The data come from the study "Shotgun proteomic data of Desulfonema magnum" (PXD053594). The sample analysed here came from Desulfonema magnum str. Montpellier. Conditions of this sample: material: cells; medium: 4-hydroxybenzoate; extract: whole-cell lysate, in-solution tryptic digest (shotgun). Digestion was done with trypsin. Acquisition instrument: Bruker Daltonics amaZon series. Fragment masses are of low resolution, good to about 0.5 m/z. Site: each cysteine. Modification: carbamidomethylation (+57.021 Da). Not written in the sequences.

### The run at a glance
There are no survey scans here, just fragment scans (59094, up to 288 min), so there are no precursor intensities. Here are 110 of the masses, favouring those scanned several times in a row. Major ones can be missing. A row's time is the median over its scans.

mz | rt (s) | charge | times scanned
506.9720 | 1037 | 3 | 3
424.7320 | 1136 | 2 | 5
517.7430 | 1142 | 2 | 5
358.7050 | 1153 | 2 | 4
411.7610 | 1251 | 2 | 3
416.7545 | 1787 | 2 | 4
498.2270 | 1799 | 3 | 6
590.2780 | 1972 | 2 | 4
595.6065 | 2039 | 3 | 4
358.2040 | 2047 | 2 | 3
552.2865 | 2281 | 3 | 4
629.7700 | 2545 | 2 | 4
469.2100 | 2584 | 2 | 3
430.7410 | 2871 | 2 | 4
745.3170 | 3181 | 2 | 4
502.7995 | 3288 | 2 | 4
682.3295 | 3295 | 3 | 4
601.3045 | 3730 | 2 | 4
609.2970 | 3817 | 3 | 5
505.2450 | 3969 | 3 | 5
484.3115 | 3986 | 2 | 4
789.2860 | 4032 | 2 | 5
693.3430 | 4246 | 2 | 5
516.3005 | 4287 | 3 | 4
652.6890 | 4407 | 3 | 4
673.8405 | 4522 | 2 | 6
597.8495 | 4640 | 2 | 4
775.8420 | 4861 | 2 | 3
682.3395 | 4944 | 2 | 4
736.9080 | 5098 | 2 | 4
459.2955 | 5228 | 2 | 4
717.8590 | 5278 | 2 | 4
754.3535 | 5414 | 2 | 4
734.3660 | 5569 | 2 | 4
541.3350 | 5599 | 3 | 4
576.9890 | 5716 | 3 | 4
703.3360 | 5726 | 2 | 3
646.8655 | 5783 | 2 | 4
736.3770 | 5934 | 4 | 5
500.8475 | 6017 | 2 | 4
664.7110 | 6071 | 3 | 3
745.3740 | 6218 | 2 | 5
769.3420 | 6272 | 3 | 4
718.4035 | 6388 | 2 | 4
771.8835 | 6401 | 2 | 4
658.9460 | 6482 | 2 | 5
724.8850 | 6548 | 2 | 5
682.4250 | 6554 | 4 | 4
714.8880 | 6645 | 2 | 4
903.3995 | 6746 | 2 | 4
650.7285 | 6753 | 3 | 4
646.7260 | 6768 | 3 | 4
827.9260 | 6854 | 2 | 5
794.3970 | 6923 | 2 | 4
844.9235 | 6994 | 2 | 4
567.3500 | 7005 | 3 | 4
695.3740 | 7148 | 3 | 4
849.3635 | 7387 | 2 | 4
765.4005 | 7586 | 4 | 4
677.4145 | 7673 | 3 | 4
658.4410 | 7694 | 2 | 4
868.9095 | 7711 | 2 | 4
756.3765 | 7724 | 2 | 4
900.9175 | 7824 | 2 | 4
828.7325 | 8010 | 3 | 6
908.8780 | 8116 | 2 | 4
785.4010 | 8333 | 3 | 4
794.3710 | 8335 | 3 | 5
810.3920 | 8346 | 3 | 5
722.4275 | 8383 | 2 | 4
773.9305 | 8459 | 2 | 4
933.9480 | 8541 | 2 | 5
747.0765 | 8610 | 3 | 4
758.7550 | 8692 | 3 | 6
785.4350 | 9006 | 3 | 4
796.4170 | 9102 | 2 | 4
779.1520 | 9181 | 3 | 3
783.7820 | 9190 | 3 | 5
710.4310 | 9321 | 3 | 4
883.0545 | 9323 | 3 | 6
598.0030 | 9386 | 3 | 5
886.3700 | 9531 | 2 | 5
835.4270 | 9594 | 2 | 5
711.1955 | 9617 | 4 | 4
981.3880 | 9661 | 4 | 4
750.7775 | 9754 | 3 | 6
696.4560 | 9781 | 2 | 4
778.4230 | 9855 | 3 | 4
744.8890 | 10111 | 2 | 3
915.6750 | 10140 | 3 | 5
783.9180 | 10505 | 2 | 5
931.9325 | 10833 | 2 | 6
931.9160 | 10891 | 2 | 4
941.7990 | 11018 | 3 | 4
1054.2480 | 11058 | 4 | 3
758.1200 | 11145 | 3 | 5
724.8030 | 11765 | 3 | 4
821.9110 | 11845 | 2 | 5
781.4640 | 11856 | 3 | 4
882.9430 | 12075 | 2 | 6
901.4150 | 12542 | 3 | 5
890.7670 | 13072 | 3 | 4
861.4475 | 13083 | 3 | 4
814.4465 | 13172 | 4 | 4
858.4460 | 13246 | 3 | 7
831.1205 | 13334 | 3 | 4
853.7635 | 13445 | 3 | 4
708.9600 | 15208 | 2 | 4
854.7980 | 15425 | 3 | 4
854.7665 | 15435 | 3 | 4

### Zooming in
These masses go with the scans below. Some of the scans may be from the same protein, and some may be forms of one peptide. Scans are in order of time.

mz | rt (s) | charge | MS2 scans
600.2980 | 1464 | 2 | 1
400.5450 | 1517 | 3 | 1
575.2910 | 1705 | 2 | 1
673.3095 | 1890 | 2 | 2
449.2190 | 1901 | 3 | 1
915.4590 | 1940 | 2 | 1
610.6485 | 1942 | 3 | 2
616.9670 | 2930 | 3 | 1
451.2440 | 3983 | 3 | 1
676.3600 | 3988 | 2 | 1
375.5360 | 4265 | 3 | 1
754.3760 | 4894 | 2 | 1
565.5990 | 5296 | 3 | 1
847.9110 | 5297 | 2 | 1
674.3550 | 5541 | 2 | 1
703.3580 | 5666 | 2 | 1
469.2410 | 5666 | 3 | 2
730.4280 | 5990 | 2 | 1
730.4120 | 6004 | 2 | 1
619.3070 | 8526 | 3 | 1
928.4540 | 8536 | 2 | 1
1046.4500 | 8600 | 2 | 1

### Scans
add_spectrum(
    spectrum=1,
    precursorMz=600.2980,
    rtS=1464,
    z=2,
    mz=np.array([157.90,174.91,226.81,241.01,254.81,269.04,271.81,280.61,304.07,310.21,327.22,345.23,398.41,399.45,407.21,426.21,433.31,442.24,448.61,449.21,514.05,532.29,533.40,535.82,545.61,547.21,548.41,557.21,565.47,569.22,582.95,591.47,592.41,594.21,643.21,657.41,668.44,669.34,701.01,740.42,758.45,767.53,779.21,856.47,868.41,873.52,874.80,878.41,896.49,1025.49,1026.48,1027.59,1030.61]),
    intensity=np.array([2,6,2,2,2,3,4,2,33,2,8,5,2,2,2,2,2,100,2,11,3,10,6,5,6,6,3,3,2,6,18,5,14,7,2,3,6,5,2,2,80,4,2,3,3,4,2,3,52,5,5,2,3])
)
Fragment assignments: y2 +ER 304.07, y3 +E 433.31, y4 +V 532.29, y6 +PE 758.45, y7 +D 873.52, b3 +AVR 327.22, b4 +D 442.24, b6 +PE 668.44, b7 +V 767.53, b8 +E 896.49, b8^2+ 449.21, b9 +E 1025.49, y5-H2O 643.21, y6-H2O 740.42, y7-NH3 856.47, b3-NH3 310.21, b8-H2O 878.41, parent-H2O^2+ 591.47
Assignment: AVRDPEVEER
Est. probability: 99%
From: Adenylylsulfate reductase, subunit alpha (aprA, A0A975BU68)

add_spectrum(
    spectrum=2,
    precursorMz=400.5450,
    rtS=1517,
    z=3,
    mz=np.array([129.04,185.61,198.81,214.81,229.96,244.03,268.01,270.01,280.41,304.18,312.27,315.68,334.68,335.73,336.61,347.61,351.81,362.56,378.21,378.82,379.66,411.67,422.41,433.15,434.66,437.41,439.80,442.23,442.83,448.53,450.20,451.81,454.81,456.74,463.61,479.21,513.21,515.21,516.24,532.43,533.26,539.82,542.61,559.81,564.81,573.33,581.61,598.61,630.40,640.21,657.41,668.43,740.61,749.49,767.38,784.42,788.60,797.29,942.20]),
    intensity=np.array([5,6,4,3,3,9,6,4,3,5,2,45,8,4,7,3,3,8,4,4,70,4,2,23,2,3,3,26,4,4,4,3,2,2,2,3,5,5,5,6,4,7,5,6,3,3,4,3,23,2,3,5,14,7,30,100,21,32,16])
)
Same neutral mass as scan 1, at another charge. The peaks in common include that scan's b4, b6, b7, y2 and y3.
Fragment assignments: y2 +ER 304.18, y3 +E 433.15, y6^2+ +PEV 379.66, y7^2+ +D 437.41, y9^2+ +VR 564.81, b4 442.23, b6 +PE 668.43, b6^2+ 334.68, b7 +V 767.38, b9^2+ +EE 513.21
Assignment: AVRDPEVEER
Est. probability: 99%
From: Adenylylsulfate reductase, subunit alpha (aprA, A0A975BU68)

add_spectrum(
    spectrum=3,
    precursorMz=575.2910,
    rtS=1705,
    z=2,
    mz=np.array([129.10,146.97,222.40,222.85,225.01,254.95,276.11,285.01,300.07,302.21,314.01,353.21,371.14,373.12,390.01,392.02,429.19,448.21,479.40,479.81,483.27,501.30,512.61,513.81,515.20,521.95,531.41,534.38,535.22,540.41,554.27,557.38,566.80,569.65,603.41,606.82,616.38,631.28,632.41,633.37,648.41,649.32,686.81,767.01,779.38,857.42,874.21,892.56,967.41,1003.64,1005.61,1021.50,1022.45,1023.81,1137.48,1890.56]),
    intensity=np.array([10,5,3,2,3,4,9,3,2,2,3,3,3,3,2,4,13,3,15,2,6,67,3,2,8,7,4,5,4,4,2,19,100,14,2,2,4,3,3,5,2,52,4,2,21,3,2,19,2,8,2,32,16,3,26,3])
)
Fragment assignments: y1 +K 146.97, y2 +E 276.11, y3 +P 373.12, y5 +AG 501.30, y6 +D 616.38, y7 +Y 779.38, y8 +I 892.56, y9 +E 1021.50, b3 +KEI 371.14, b4 +Y 534.38, b5 +D 649.32, y1-H2O 129.10, y5-H2O 483.27, b3-H2O 353.21, b5-H2O 631.28, b5-NH3 632.41, b8-NH3 857.42, b8-NH3^2+ or b8-H2O^2+ 429.19, y9 isotope 1022.45
Assignment: KEIYDAGPEK
Est. probability: 99%
From: Phenylacetate-coenzyme A ligase (dnm_055680, A0A975BPV6)

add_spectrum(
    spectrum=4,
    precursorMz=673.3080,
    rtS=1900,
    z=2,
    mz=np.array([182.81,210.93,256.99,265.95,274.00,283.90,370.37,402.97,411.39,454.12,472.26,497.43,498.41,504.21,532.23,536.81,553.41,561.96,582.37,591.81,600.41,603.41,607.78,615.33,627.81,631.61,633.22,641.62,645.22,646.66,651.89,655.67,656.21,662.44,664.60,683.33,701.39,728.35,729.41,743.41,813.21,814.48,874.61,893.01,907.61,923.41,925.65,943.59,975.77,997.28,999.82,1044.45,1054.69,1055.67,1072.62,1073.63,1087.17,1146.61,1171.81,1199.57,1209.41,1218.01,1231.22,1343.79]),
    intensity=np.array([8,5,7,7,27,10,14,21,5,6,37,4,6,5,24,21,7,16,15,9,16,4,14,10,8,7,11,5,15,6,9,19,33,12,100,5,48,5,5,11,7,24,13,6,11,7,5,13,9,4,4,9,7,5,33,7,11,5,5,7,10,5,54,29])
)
Fragment assignments: y4 472.26, y5 +Q 600.41, y6 +T 701.39, y7 +L 814.48, y8 +E 943.59, y9 +E 1072.62, y9^2+ 536.81, b2 +LC 274.00, b3 +E 402.97, b4 +E 532.23, b5 +L 645.22, b7 +TQ 874.61, b10 +TSH 1199.57, y4-H2O 454.12, y5-H2O 582.37, y6-H2O 683.33, y8-H2O 925.65, y9-H2O 1054.69, y10-H2O^2+ 607.78, b6-H2O 728.35, b9-H2O 1044.45, a4 504.21, parent-H2O^2+ 664.60, y9 isotope 1073.63
Assignment: LCEELTQTSHK
Est. probability: 99%
From: Chaperone protein DnaK (dnaK, A0A975BRW0)

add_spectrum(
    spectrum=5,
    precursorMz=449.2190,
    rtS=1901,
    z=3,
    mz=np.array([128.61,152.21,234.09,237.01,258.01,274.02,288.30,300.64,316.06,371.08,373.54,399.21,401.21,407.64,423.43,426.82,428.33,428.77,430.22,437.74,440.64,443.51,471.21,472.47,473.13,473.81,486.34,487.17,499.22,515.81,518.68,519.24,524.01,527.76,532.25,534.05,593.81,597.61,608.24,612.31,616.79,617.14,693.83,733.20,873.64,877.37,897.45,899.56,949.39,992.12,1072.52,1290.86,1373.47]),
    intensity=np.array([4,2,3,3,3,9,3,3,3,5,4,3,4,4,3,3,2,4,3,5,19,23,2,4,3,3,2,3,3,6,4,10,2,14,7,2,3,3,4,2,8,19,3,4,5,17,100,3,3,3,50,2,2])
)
Same neutral mass as scan 4, in a different charge state and at about the same time. The peaks in common include scan 4's b2, b4 and y9.
Fragment assignments: y3 +SHK 371.08, y5^2+ +QT 300.64, y7^2+ +LT 407.64, y9 +EE 1072.52, y10^2+ +C 617.14, b2 +LC 274.02, b4 +EE 532.25, b7^2+ +LTQ 437.74, y9-H2O^2+ 527.76, b7-H2O^2+ 428.77, parent-H2O^3+ 443.51
Assignment: LCEELTQTSHK
Est. probability: 99%
From: Chaperone protein DnaK (dnaK, A0A975BRW0)

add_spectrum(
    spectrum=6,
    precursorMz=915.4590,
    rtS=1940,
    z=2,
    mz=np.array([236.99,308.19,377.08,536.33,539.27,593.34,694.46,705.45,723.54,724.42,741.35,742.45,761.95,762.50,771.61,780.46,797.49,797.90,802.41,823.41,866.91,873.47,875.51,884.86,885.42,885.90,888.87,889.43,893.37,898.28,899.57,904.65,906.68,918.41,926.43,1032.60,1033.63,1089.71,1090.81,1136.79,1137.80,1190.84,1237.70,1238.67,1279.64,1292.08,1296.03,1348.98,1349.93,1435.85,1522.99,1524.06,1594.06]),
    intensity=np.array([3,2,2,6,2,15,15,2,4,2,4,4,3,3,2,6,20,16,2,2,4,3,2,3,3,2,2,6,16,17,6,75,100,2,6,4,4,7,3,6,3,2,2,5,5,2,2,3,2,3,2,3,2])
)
Fragment assignments: y4 536.33, y5 +G 593.34, y6 +T 694.46, y8 +PI 904.65, y9 +K 1032.60, y10 +G 1089.71, y11 +T 1190.84, y14 +SGT 1435.85, y15 +S 1522.99, y15^2+ 761.95, y16^2+ +A 797.49, b2 +VH 236.99, b3 +A 308.19, b6 +SSG 539.27, b8 +TT 741.35, b10 +GK 926.43, b12 +PI 1136.79, b13 +T 1237.70, b4-H2O 377.08, b8-H2O 723.54, b9-H2O 780.46, parent-H2O^2+ 906.68, b8-H2O isotope 724.42, y10 isotope 1090.81, b12 isotope 1137.80, y15 isotope 1524.06
Assignment: VHASSGTTGKPITGPYTR
Est. probability: 99%
From: Phenylacetate-coenzyme A ligase (dnm_055680, A0A975BPV6)

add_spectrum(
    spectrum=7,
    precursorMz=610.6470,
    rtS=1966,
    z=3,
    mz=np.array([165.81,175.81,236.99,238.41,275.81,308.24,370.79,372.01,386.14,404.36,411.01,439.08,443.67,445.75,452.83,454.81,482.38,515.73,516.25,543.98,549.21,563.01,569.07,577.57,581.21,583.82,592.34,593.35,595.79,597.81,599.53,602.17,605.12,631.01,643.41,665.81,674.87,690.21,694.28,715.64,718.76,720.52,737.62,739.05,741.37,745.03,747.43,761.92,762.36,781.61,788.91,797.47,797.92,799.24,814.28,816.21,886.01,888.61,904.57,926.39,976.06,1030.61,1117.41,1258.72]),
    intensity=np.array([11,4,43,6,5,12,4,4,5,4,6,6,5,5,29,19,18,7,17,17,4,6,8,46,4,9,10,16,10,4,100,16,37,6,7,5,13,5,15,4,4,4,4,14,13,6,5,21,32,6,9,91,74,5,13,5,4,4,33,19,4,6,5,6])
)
Same neutral mass as scan 6, at another charge and at about the same time. Recurring here: scan 6's b3, b8, b10, y5, y6, y8, y15^2+ and y16^2+.
Fragment assignments: y3 +YTR 439.08, y5 +GP 593.35, y6 +T 694.28, y7^2+ +I 404.36, y8 +P 904.57, y8^2+ 452.83, y11^2+ +TGK 595.79, y13^2+ +GT 674.87, y15^2+ +SS 762.36, y16^2+ +A 797.47, y17^3+ +H 577.57, b2 +VH 236.99, b3 +A 308.24, b5 +SS 482.38, b8 +GTT 741.37, b10 +GK 926.39, b12^2+ +PI 569.07, b10-H2O^2+ 454.81
Assignment: VHASSGTTGKPITGPYTR
Est. probability: 99%
From: Phenylacetate-coenzyme A ligase (dnm_055680, A0A975BPV6)

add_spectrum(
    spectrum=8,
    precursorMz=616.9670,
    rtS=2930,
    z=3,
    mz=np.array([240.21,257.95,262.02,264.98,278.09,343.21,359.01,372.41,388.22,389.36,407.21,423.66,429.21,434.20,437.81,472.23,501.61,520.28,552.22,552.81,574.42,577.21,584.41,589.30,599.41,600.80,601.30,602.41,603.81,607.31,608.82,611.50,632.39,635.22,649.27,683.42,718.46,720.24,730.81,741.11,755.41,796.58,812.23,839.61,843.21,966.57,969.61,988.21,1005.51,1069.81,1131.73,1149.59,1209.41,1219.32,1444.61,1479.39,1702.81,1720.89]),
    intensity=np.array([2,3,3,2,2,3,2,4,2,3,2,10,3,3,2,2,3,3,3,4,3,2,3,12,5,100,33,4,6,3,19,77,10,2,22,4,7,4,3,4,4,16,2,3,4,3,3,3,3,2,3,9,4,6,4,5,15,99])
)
Fragment assignments: y5 589.30, y6 +E 718.46, y7^2+ +K 423.66, y11^2+ 600.80, y14^2+ +IYD 796.58, y15 +E 1720.89, y15^3+ 574.42, b5 649.27, b6 +A 720.24, b8^2+ +GP 437.81, b10 +EK 1131.73, b15 1702.81, b2-H2O 240.21, b5-NH3 632.39, a3 343.21
Assignment: KEIYDAGPEKEAEIEK
Est. probability: 99%
From: Phenylacetate-coenzyme A ligase (dnm_055680, A0A975BPV6)

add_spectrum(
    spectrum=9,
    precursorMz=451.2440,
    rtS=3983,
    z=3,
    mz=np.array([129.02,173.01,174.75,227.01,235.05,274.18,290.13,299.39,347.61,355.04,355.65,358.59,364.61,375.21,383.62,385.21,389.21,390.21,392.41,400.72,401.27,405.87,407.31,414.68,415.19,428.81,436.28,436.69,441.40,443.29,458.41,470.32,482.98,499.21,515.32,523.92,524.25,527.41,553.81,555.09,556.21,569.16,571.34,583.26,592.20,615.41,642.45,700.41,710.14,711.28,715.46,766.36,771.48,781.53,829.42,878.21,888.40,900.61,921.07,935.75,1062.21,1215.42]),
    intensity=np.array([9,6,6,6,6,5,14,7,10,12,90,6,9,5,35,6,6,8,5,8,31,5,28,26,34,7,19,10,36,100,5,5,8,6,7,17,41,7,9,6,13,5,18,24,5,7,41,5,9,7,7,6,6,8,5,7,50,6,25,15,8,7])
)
Fragment assignments: y2 +DR 290.13, y3^2+ +Y 227.01, y4 +A 524.25, y5^2+ +W 355.65, y9^2+ 556.21, b5 571.34, b6 +A 642.45, b7^2+ +W 415.19, b7-H2O^2+ 405.87
Assignment: LKETVAWAYDR
Est. probability: 99%
From: Phenylacetate-coenzyme A ligase (dnm_055680, A0A975BPV6)

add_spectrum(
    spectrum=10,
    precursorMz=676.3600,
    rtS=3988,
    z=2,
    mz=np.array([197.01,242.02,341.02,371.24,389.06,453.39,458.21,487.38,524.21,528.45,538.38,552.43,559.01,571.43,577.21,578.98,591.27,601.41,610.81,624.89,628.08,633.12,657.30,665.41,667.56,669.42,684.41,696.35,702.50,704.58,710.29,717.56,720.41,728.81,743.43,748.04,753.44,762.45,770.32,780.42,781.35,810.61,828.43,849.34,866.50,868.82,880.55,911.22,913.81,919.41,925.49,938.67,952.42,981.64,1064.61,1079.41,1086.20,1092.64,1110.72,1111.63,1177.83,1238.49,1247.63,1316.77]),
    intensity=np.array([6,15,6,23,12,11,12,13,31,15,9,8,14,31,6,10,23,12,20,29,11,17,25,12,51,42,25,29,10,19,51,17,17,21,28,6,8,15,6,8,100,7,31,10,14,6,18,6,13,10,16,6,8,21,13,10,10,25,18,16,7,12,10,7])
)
Fragment assignments: y4 524.21, y5 +W 710.29, y6 +A 781.35, y7 +V 880.55, y10 +KET 1238.49, b3 +LKE 371.24, b5 +TV 571.43, b7 +AW 828.43, b7-H2O 810.61, parent-H2O^2+ 667.56
Assignment: LKETVAWAYDR
Est. probability: 99%
From: Phenylacetate-coenzyme A ligase (dnm_055680, A0A975BPV6)

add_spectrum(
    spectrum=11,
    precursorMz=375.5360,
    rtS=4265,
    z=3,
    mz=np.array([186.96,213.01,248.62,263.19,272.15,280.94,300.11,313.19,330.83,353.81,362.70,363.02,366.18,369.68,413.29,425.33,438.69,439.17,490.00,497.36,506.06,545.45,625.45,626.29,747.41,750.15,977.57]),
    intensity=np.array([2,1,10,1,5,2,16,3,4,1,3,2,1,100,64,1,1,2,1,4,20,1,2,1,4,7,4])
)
Fragment assignments: y4^2+ 248.62, y5 +E 625.45, y5^2+ 313.19, y6^2+ +V 362.70, y7^2+ +T 413.29, y8^2+ +W 506.06, b2 +IW 300.11, y8-H2O^2+ 497.36, a2 272.15, parent-H2O^3+ 369.68
Assignment: IWTVEAHLR
Est. probability: 99%
From: Adenylylsulfate reductase, subunit alpha (aprA, A0A975BU68)

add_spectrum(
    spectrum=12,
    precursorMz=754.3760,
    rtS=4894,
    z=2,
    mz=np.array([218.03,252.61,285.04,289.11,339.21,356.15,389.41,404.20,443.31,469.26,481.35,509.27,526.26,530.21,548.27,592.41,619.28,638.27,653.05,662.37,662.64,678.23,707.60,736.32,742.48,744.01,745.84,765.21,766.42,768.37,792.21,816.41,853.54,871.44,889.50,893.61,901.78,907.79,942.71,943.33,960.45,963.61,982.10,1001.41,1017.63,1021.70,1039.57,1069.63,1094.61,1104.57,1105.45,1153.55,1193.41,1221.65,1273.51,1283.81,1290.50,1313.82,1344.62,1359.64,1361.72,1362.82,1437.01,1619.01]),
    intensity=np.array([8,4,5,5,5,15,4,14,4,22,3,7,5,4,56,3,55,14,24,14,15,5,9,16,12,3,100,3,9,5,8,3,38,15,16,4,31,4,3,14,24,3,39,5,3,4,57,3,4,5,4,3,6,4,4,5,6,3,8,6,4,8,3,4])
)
Fragment assignments: y2 +AK 218.03, y3 +A 289.11, y4 +D 404.20, y6 +GS 548.27, y7 +A 619.28, y8 +F 766.42, y9 +S 853.54, y10 +E 982.10, y11 +G 1039.57, y14^2+ +NGL 662.64, b4 356.15, b5 +L 469.26, b6 +G 526.26, b8 +ES 742.48, b9 +F 889.50, b10 +A 960.45, b11 +G 1017.63, b12 +S 1104.57, b14 +DA 1290.50, b15 +A 1361.72, y6-H2O 530.21, b4-NH3 339.21, b6-NH3 509.27, b7-NH3 638.27, b9-H2O 871.44, b10-NH3 943.33, b14-NH3 1273.51, b15-NH3 1344.62, parent-H2O^2+ 745.84, b12 isotope 1105.45
Assignment: ALNGLGESFAGSDAAK
Est. probability: 99%
From: Adenylylsulfate reductase, subunit alpha (aprA, A0A975BU68)

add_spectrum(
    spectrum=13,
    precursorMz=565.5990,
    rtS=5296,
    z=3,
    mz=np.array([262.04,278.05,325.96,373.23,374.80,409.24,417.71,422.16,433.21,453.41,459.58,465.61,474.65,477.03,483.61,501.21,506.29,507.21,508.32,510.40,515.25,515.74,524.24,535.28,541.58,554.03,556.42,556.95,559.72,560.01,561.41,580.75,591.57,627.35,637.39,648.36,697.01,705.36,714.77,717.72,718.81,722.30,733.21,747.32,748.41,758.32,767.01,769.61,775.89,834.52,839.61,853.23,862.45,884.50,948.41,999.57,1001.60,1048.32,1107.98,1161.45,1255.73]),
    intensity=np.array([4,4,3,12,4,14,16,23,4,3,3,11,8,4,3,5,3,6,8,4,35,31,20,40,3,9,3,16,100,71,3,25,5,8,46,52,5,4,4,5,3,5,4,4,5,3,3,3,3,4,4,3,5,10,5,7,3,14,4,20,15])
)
Fragment assignments: y2 +DK 262.04, y3 +C 422.16, y4 +L 535.28, y5 +L 648.36, y6 +V 747.32, y7 +S 834.52, y7^2+ 417.71, y9^2+ +GQ 510.40, b4 561.41, b6 +DG 733.21, b8 +QS 948.41, b8^2+ 474.65, b9^2+ +V 524.24, b10^2+ +L 580.75, b11^2+ +L 637.39, b8-H2O^2+ 465.61, b9-H2O^2+ 515.25, b11-H2O 1255.73, parent-H2O^3+ 559.72
Assignment: KWMDDGQSVLLCDK
Est. probability: 99%
From: Adenylylsulfate reductase, subunit alpha (aprA, A0A975BU68)

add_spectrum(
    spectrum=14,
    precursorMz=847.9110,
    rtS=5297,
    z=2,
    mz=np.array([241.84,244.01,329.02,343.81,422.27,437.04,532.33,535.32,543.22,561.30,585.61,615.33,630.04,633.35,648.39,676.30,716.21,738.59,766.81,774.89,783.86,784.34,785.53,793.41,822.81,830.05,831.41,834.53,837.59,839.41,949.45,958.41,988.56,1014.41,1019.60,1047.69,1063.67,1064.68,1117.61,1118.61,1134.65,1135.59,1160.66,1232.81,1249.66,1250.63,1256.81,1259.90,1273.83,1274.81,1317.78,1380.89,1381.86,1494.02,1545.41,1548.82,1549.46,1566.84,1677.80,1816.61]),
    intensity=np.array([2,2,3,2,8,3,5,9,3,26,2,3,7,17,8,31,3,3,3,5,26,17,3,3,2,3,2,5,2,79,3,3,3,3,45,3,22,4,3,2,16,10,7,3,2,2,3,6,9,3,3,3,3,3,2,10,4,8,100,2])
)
The same neutral mass as scan 13, at another charge and at about the same time. The peaks in common include scan 13's b4, y3, y4 and y7.
Fragment assignments: y3 +CDK 422.27, y4 +L 535.32, y7 +SVL 834.53, y9 +GQ 1019.60, y10 +D 1134.65, y11 +D 1249.66, y13 +WM 1566.84, y13^2+ 783.86, b4 561.30, b5 +D 676.30, b9 1047.69, b10 +L 1160.66, b11 +L 1273.83, b13 +CD 1548.82, y10-NH3 1117.61, b4-H2O 543.22, b6-NH3 716.21, b11-NH3 1256.81, y10 isotope 1135.59, y11 isotope 1250.63, b11 isotope 1274.81
Assignment: KWMDDGQSVLLCDK
Est. probability: 99%
From: Adenylylsulfate reductase, subunit alpha (aprA, A0A975BU68)

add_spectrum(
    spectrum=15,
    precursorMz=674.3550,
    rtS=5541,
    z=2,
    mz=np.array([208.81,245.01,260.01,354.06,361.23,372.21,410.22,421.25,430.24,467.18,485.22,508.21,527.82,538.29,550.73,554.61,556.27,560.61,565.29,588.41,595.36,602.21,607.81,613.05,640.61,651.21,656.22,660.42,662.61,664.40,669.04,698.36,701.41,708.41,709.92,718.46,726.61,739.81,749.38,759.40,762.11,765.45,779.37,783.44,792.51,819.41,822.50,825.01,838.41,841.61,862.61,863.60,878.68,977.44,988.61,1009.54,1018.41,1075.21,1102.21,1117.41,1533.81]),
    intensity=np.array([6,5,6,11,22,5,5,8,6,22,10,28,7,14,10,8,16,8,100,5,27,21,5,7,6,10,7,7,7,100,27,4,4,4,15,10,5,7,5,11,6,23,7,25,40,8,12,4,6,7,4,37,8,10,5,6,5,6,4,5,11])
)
Fragment assignments: y3 +SVR 361.23, y4 +F 508.21, y5 +G 565.29, y6 +V 664.40, y8 +GA 792.51, y9 +A 863.60, b3 +ENQ 372.21, b4 +I 485.22, b5 +A 556.27, b8 +GAV 783.44, y7-NH3 718.46, b3-H2O 354.06, b4-H2O 467.18, b5-H2O 538.29, b6-H2O 595.36, b8-H2O 765.45, b9-H2O 822.50
Assignment: ENQIAGAVGFSVR
Est. probability: 99%
From: Adenylylsulfate reductase, subunit alpha (aprA, A0A975BU68)

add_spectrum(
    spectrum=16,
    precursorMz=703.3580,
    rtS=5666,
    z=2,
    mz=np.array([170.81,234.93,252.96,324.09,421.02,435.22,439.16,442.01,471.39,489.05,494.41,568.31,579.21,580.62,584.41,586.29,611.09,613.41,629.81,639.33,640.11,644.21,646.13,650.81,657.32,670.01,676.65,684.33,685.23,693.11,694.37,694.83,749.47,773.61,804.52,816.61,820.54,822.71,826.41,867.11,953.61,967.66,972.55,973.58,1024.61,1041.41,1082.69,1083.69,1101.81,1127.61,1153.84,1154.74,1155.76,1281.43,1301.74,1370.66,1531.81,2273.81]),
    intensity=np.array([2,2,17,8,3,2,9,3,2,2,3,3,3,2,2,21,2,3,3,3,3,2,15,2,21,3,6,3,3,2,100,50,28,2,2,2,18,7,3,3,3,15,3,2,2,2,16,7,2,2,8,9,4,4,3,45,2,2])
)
Fragment assignments: y7 749.47, y8 +A 820.54, y9 +F 967.66, y10 +D 1082.69, y11 +A 1153.84, y12^2+ +H 646.13, b2 +DH 252.96, b3 +A 324.09, b4 +D 439.16, b5 +F 586.29, b6 +A 657.32, b9 +PAF 972.55, b4-H2O 421.02, b5-H2O 568.31, b6-H2O 639.33, b10-H2O 1041.41, b11-H2O 1154.74, parent-H2O^2+ 694.37, y10 isotope 1083.69, b11-H2O isotope 1155.76
Assignment: DHADFAPAFSLSK
Est. probability: 99%
From: Adenylylsulfate reductase, subunit alpha (aprA, A0A975BU68)

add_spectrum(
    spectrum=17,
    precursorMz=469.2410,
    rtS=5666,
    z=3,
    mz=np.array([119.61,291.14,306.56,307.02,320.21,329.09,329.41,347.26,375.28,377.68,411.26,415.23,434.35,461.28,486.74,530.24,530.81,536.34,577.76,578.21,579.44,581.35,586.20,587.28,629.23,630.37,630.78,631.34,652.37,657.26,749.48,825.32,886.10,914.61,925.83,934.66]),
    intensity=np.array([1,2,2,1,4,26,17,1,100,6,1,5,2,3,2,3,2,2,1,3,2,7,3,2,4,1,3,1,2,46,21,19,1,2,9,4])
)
Same neutral mass as scan 16, at another charge and at about the same time. The peaks in common include scan 16's b5, b6 and y7.
Fragment assignments: y3 +LSK 347.26, y5 +FS 581.35, y6 +A 652.37, y7 +P 749.48, y7^2+ 375.28, b5 586.20, b6 +A 657.26, b6^2+ 329.09, b7^2+ +P 377.68, b8 +A 825.32, b9^2+ +F 486.74, b10^2+ +S 530.24, b12^2+ +LS 630.78, b6-H2O^2+ 320.21
Assignment: DHADFAPAFSLSK
Est. probability: 99%
From: Adenylylsulfate reductase, subunit alpha (aprA, A0A975BU68)

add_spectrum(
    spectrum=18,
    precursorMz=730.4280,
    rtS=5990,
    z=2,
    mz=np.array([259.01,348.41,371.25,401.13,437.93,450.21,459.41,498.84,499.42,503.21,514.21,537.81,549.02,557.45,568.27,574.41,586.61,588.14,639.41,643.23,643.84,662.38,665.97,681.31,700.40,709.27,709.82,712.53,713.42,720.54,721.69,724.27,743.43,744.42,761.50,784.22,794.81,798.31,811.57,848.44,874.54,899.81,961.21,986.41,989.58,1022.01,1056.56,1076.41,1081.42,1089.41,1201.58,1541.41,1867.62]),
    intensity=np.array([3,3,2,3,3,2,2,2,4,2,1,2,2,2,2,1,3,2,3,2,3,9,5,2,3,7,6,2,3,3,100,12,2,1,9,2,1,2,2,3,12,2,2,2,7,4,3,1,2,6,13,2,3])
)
Fragment assignments: y3 +PVR 371.25, y4 +K 499.42, y5 +Y 662.38, y6 +V 761.50, y7 +I 874.54, y7^2+ 437.93, y8 +D 989.58, y10 +LV 1201.58, y11^2+ +E 665.97, b2 +EE 259.01, b7 798.31, b9 +YK 1089.41, b5-H2O 568.27, b6-H2O 681.31, parent-H2O^2+ 721.69
Assignment: EELVDIVYKPVR
Est. probability: 99%
From: Adenylylsulfate reductase, subunit alpha (aprA, A0A975BU68)

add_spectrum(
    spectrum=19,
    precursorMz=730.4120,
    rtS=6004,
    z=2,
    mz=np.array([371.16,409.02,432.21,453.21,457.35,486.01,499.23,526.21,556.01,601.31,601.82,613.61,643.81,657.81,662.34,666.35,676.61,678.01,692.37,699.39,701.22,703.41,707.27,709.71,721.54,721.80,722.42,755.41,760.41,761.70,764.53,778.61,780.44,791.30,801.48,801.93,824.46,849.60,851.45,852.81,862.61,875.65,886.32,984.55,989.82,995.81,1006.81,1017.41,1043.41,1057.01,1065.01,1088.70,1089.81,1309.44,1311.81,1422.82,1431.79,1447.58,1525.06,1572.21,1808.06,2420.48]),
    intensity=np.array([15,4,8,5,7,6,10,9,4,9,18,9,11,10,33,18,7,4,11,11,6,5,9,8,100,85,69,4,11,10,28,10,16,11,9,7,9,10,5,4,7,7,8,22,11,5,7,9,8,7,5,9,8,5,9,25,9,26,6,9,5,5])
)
The same precursor as scan 18 and at about the same time. The peaks in common include scan 18's y3, y4, y5, y6, y8 and y11^2+.
Fragment assignments: y3 +PVR 371.16, y4 +K 499.23, y5 +Y 662.34, y6 +V 761.70, y8 +DI 989.82, y9 +V 1088.70, y10^2+ +L 601.82, y11^2+ +E 666.35, b6 699.39, b4-H2O 453.21, b7-H2O 780.44, parent-H2O^2+ 721.54, y9 isotope 1089.81
Assignment: EELVDIVYKPVR
Est. probability: 99%
From: Adenylylsulfate reductase, subunit alpha (aprA, A0A975BU68)

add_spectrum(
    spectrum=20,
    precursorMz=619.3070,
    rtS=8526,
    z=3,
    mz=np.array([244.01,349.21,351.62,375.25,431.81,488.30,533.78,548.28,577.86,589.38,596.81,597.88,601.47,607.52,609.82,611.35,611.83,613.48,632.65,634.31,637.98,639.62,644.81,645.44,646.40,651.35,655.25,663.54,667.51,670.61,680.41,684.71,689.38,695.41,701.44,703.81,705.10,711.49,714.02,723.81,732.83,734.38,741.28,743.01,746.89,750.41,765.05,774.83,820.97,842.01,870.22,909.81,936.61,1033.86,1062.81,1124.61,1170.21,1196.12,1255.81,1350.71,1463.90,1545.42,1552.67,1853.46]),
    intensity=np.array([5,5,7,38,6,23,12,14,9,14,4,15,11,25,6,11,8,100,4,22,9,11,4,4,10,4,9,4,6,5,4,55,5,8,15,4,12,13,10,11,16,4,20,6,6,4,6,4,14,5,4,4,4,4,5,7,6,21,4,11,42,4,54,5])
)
Fragment assignments: y3 +AER 375.25, y4 +L 488.30, y5 +T 589.38, y8 +YAL 936.61, y11^2+ +TPS 611.35, y12^2+ +S 655.25, y13^2+ +L 711.49, b5 548.28, b11^2+ 577.86, b12^2+ +L 634.31, b13^2+ +T 684.71, b14^2+ +L 741.28, b15 +A 1552.67, b13-H2O 1350.71, b14-H2O^2+ or b14-NH3^2+ 732.83, parent-H2O^3+ 613.48
Assignment: TDAFLSTPSYALTLAER
Est. probability: 98%
From: Phenylacetate-coenzyme A ligase (dnm_055680, A0A975BPV6)

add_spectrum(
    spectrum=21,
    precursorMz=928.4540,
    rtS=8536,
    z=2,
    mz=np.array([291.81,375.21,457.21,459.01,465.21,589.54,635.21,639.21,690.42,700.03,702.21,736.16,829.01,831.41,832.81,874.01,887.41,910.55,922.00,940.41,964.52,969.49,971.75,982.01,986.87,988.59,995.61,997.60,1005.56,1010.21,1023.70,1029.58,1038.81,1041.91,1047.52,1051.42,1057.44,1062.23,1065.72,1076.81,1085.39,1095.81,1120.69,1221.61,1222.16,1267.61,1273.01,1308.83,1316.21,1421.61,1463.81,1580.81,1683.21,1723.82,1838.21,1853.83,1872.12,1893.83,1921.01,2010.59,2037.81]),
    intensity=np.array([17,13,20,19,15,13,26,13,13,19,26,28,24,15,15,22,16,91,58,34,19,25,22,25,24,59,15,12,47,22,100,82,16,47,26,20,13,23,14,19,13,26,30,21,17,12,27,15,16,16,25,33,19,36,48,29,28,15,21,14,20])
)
Fragment assignments: y3 +AER 375.21, y6 +LTL 702.21, y9 +SYA 1023.70, y10 +P 1120.69, y11 +T 1221.61, y12 +S 1308.83, y13 +L 1421.61, b6 635.21, b7 +T 736.16, b12 1267.61, b14-H2O 1463.81
Assignment: TDAFLSTPSYALTLAER
Est. probability: 99%
From: Phenylacetate-coenzyme A ligase (dnm_055680, A0A975BPV6)

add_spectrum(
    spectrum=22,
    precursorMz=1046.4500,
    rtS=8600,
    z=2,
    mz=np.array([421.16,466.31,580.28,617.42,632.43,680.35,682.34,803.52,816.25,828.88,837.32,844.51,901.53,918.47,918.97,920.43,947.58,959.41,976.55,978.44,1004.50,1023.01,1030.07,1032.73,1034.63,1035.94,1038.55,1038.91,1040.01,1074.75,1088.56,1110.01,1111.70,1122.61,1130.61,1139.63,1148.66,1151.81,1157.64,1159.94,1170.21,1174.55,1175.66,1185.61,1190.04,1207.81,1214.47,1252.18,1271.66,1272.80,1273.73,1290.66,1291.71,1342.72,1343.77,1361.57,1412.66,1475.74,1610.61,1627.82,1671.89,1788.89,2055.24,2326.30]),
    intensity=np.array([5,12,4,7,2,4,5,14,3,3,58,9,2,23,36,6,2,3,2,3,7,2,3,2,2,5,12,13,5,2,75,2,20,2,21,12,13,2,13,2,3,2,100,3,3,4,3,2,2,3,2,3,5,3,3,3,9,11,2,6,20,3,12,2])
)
Fragment assignments: y3 +CMR 466.31, y5 +TL 680.35, y9 1088.56, y10 +S 1175.66, y12 +WN 1475.74, y14 +PV 1671.89, b3 +AWY 421.16, b5 +PV 617.42, b6 +W 803.52, b8 +NS 1004.50, b10 +GS 1148.66, b12 +TY 1412.66, y10-H2O 1157.64, y11-H2O 1271.66, b10-H2O 1130.61, a8 976.55
Assignment: AWYPVWNSGSTYTLCMR
Est. probability: 99%
From: Adenylylsulfate reductase, subunit alpha (aprA, A0A975BU68)

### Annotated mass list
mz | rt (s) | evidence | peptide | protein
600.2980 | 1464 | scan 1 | AVRDPEVEER | aprA
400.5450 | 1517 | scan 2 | AVRDPEVEER | aprA
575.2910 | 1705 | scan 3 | KEIYDAGPEK | Phenylacetate-coenzyme A ligase (A0A975BPV6)
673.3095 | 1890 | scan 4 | LCEELTQTSHK | dnaK
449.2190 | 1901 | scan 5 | LCEELTQTSHK | dnaK
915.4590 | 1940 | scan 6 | VHASSGTTGKPITGPYTR | Phenylacetate-coenzyme A ligase (A0A975BPV6)
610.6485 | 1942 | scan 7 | VHASSGTTGKPITGPYTR | Phenylacetate-coenzyme A ligase (A0A975BPV6)
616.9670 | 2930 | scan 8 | KEIYDAGPEKEAEIEK | Phenylacetate-coenzyme A ligase (A0A975BPV6)
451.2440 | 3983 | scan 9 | LKETVAWAYDR | Phenylacetate-coenzyme A ligase (A0A975BPV6)
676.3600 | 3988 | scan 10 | LKETVAWAYDR | Phenylacetate-coenzyme A ligase (A0A975BPV6)
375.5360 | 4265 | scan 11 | IWTVEAHLR | aprA
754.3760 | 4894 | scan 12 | ALNGLGESFAGSDAAK | aprA
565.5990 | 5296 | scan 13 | KWMDDGQSVLLCDK | aprA
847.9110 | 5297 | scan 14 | KWMDDGQSVLLCDK | aprA
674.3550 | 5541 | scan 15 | ENQIAGAVGFSVR | aprA
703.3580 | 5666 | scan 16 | DHADFAPAFSLSK | aprA
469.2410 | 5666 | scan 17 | DHADFAPAFSLSK | aprA
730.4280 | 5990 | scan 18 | EELVDIVYKPVR | aprA
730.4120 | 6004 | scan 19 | EELVDIVYKPVR | aprA
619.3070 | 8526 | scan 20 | TDAFLSTPSYALTLAER | Phenylacetate-coenzyme A ligase (A0A975BPV6)
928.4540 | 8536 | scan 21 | TDAFLSTPSYALTLAER | Phenylacetate-coenzyme A ligase (A0A975BPV6)
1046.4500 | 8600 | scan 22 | AWYPVWNSGSTYTLCMR | aprA

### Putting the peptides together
- Scans 1, 2, 11, 12, 13, 14, 15, 16, 17, 18, 19 and 22: 8 peptides of Adenylylsulfate reductase, subunit alpha (aprA, A0A975BU68). These scans cover residues 13-22, 44-57, 198-210, 245-261, 296-311, 487-511 and 596-604 of its 660 residues.
- Scans 3, 6, 7, 8, 9, 10, 20 and 21: 5 peptides of Phenylacetate-coenzyme A ligase (dnm_055680, A0A975BPV6). These scans cover residues 23-33, 87-104, 175-191 and 377-392 of its 433 residues.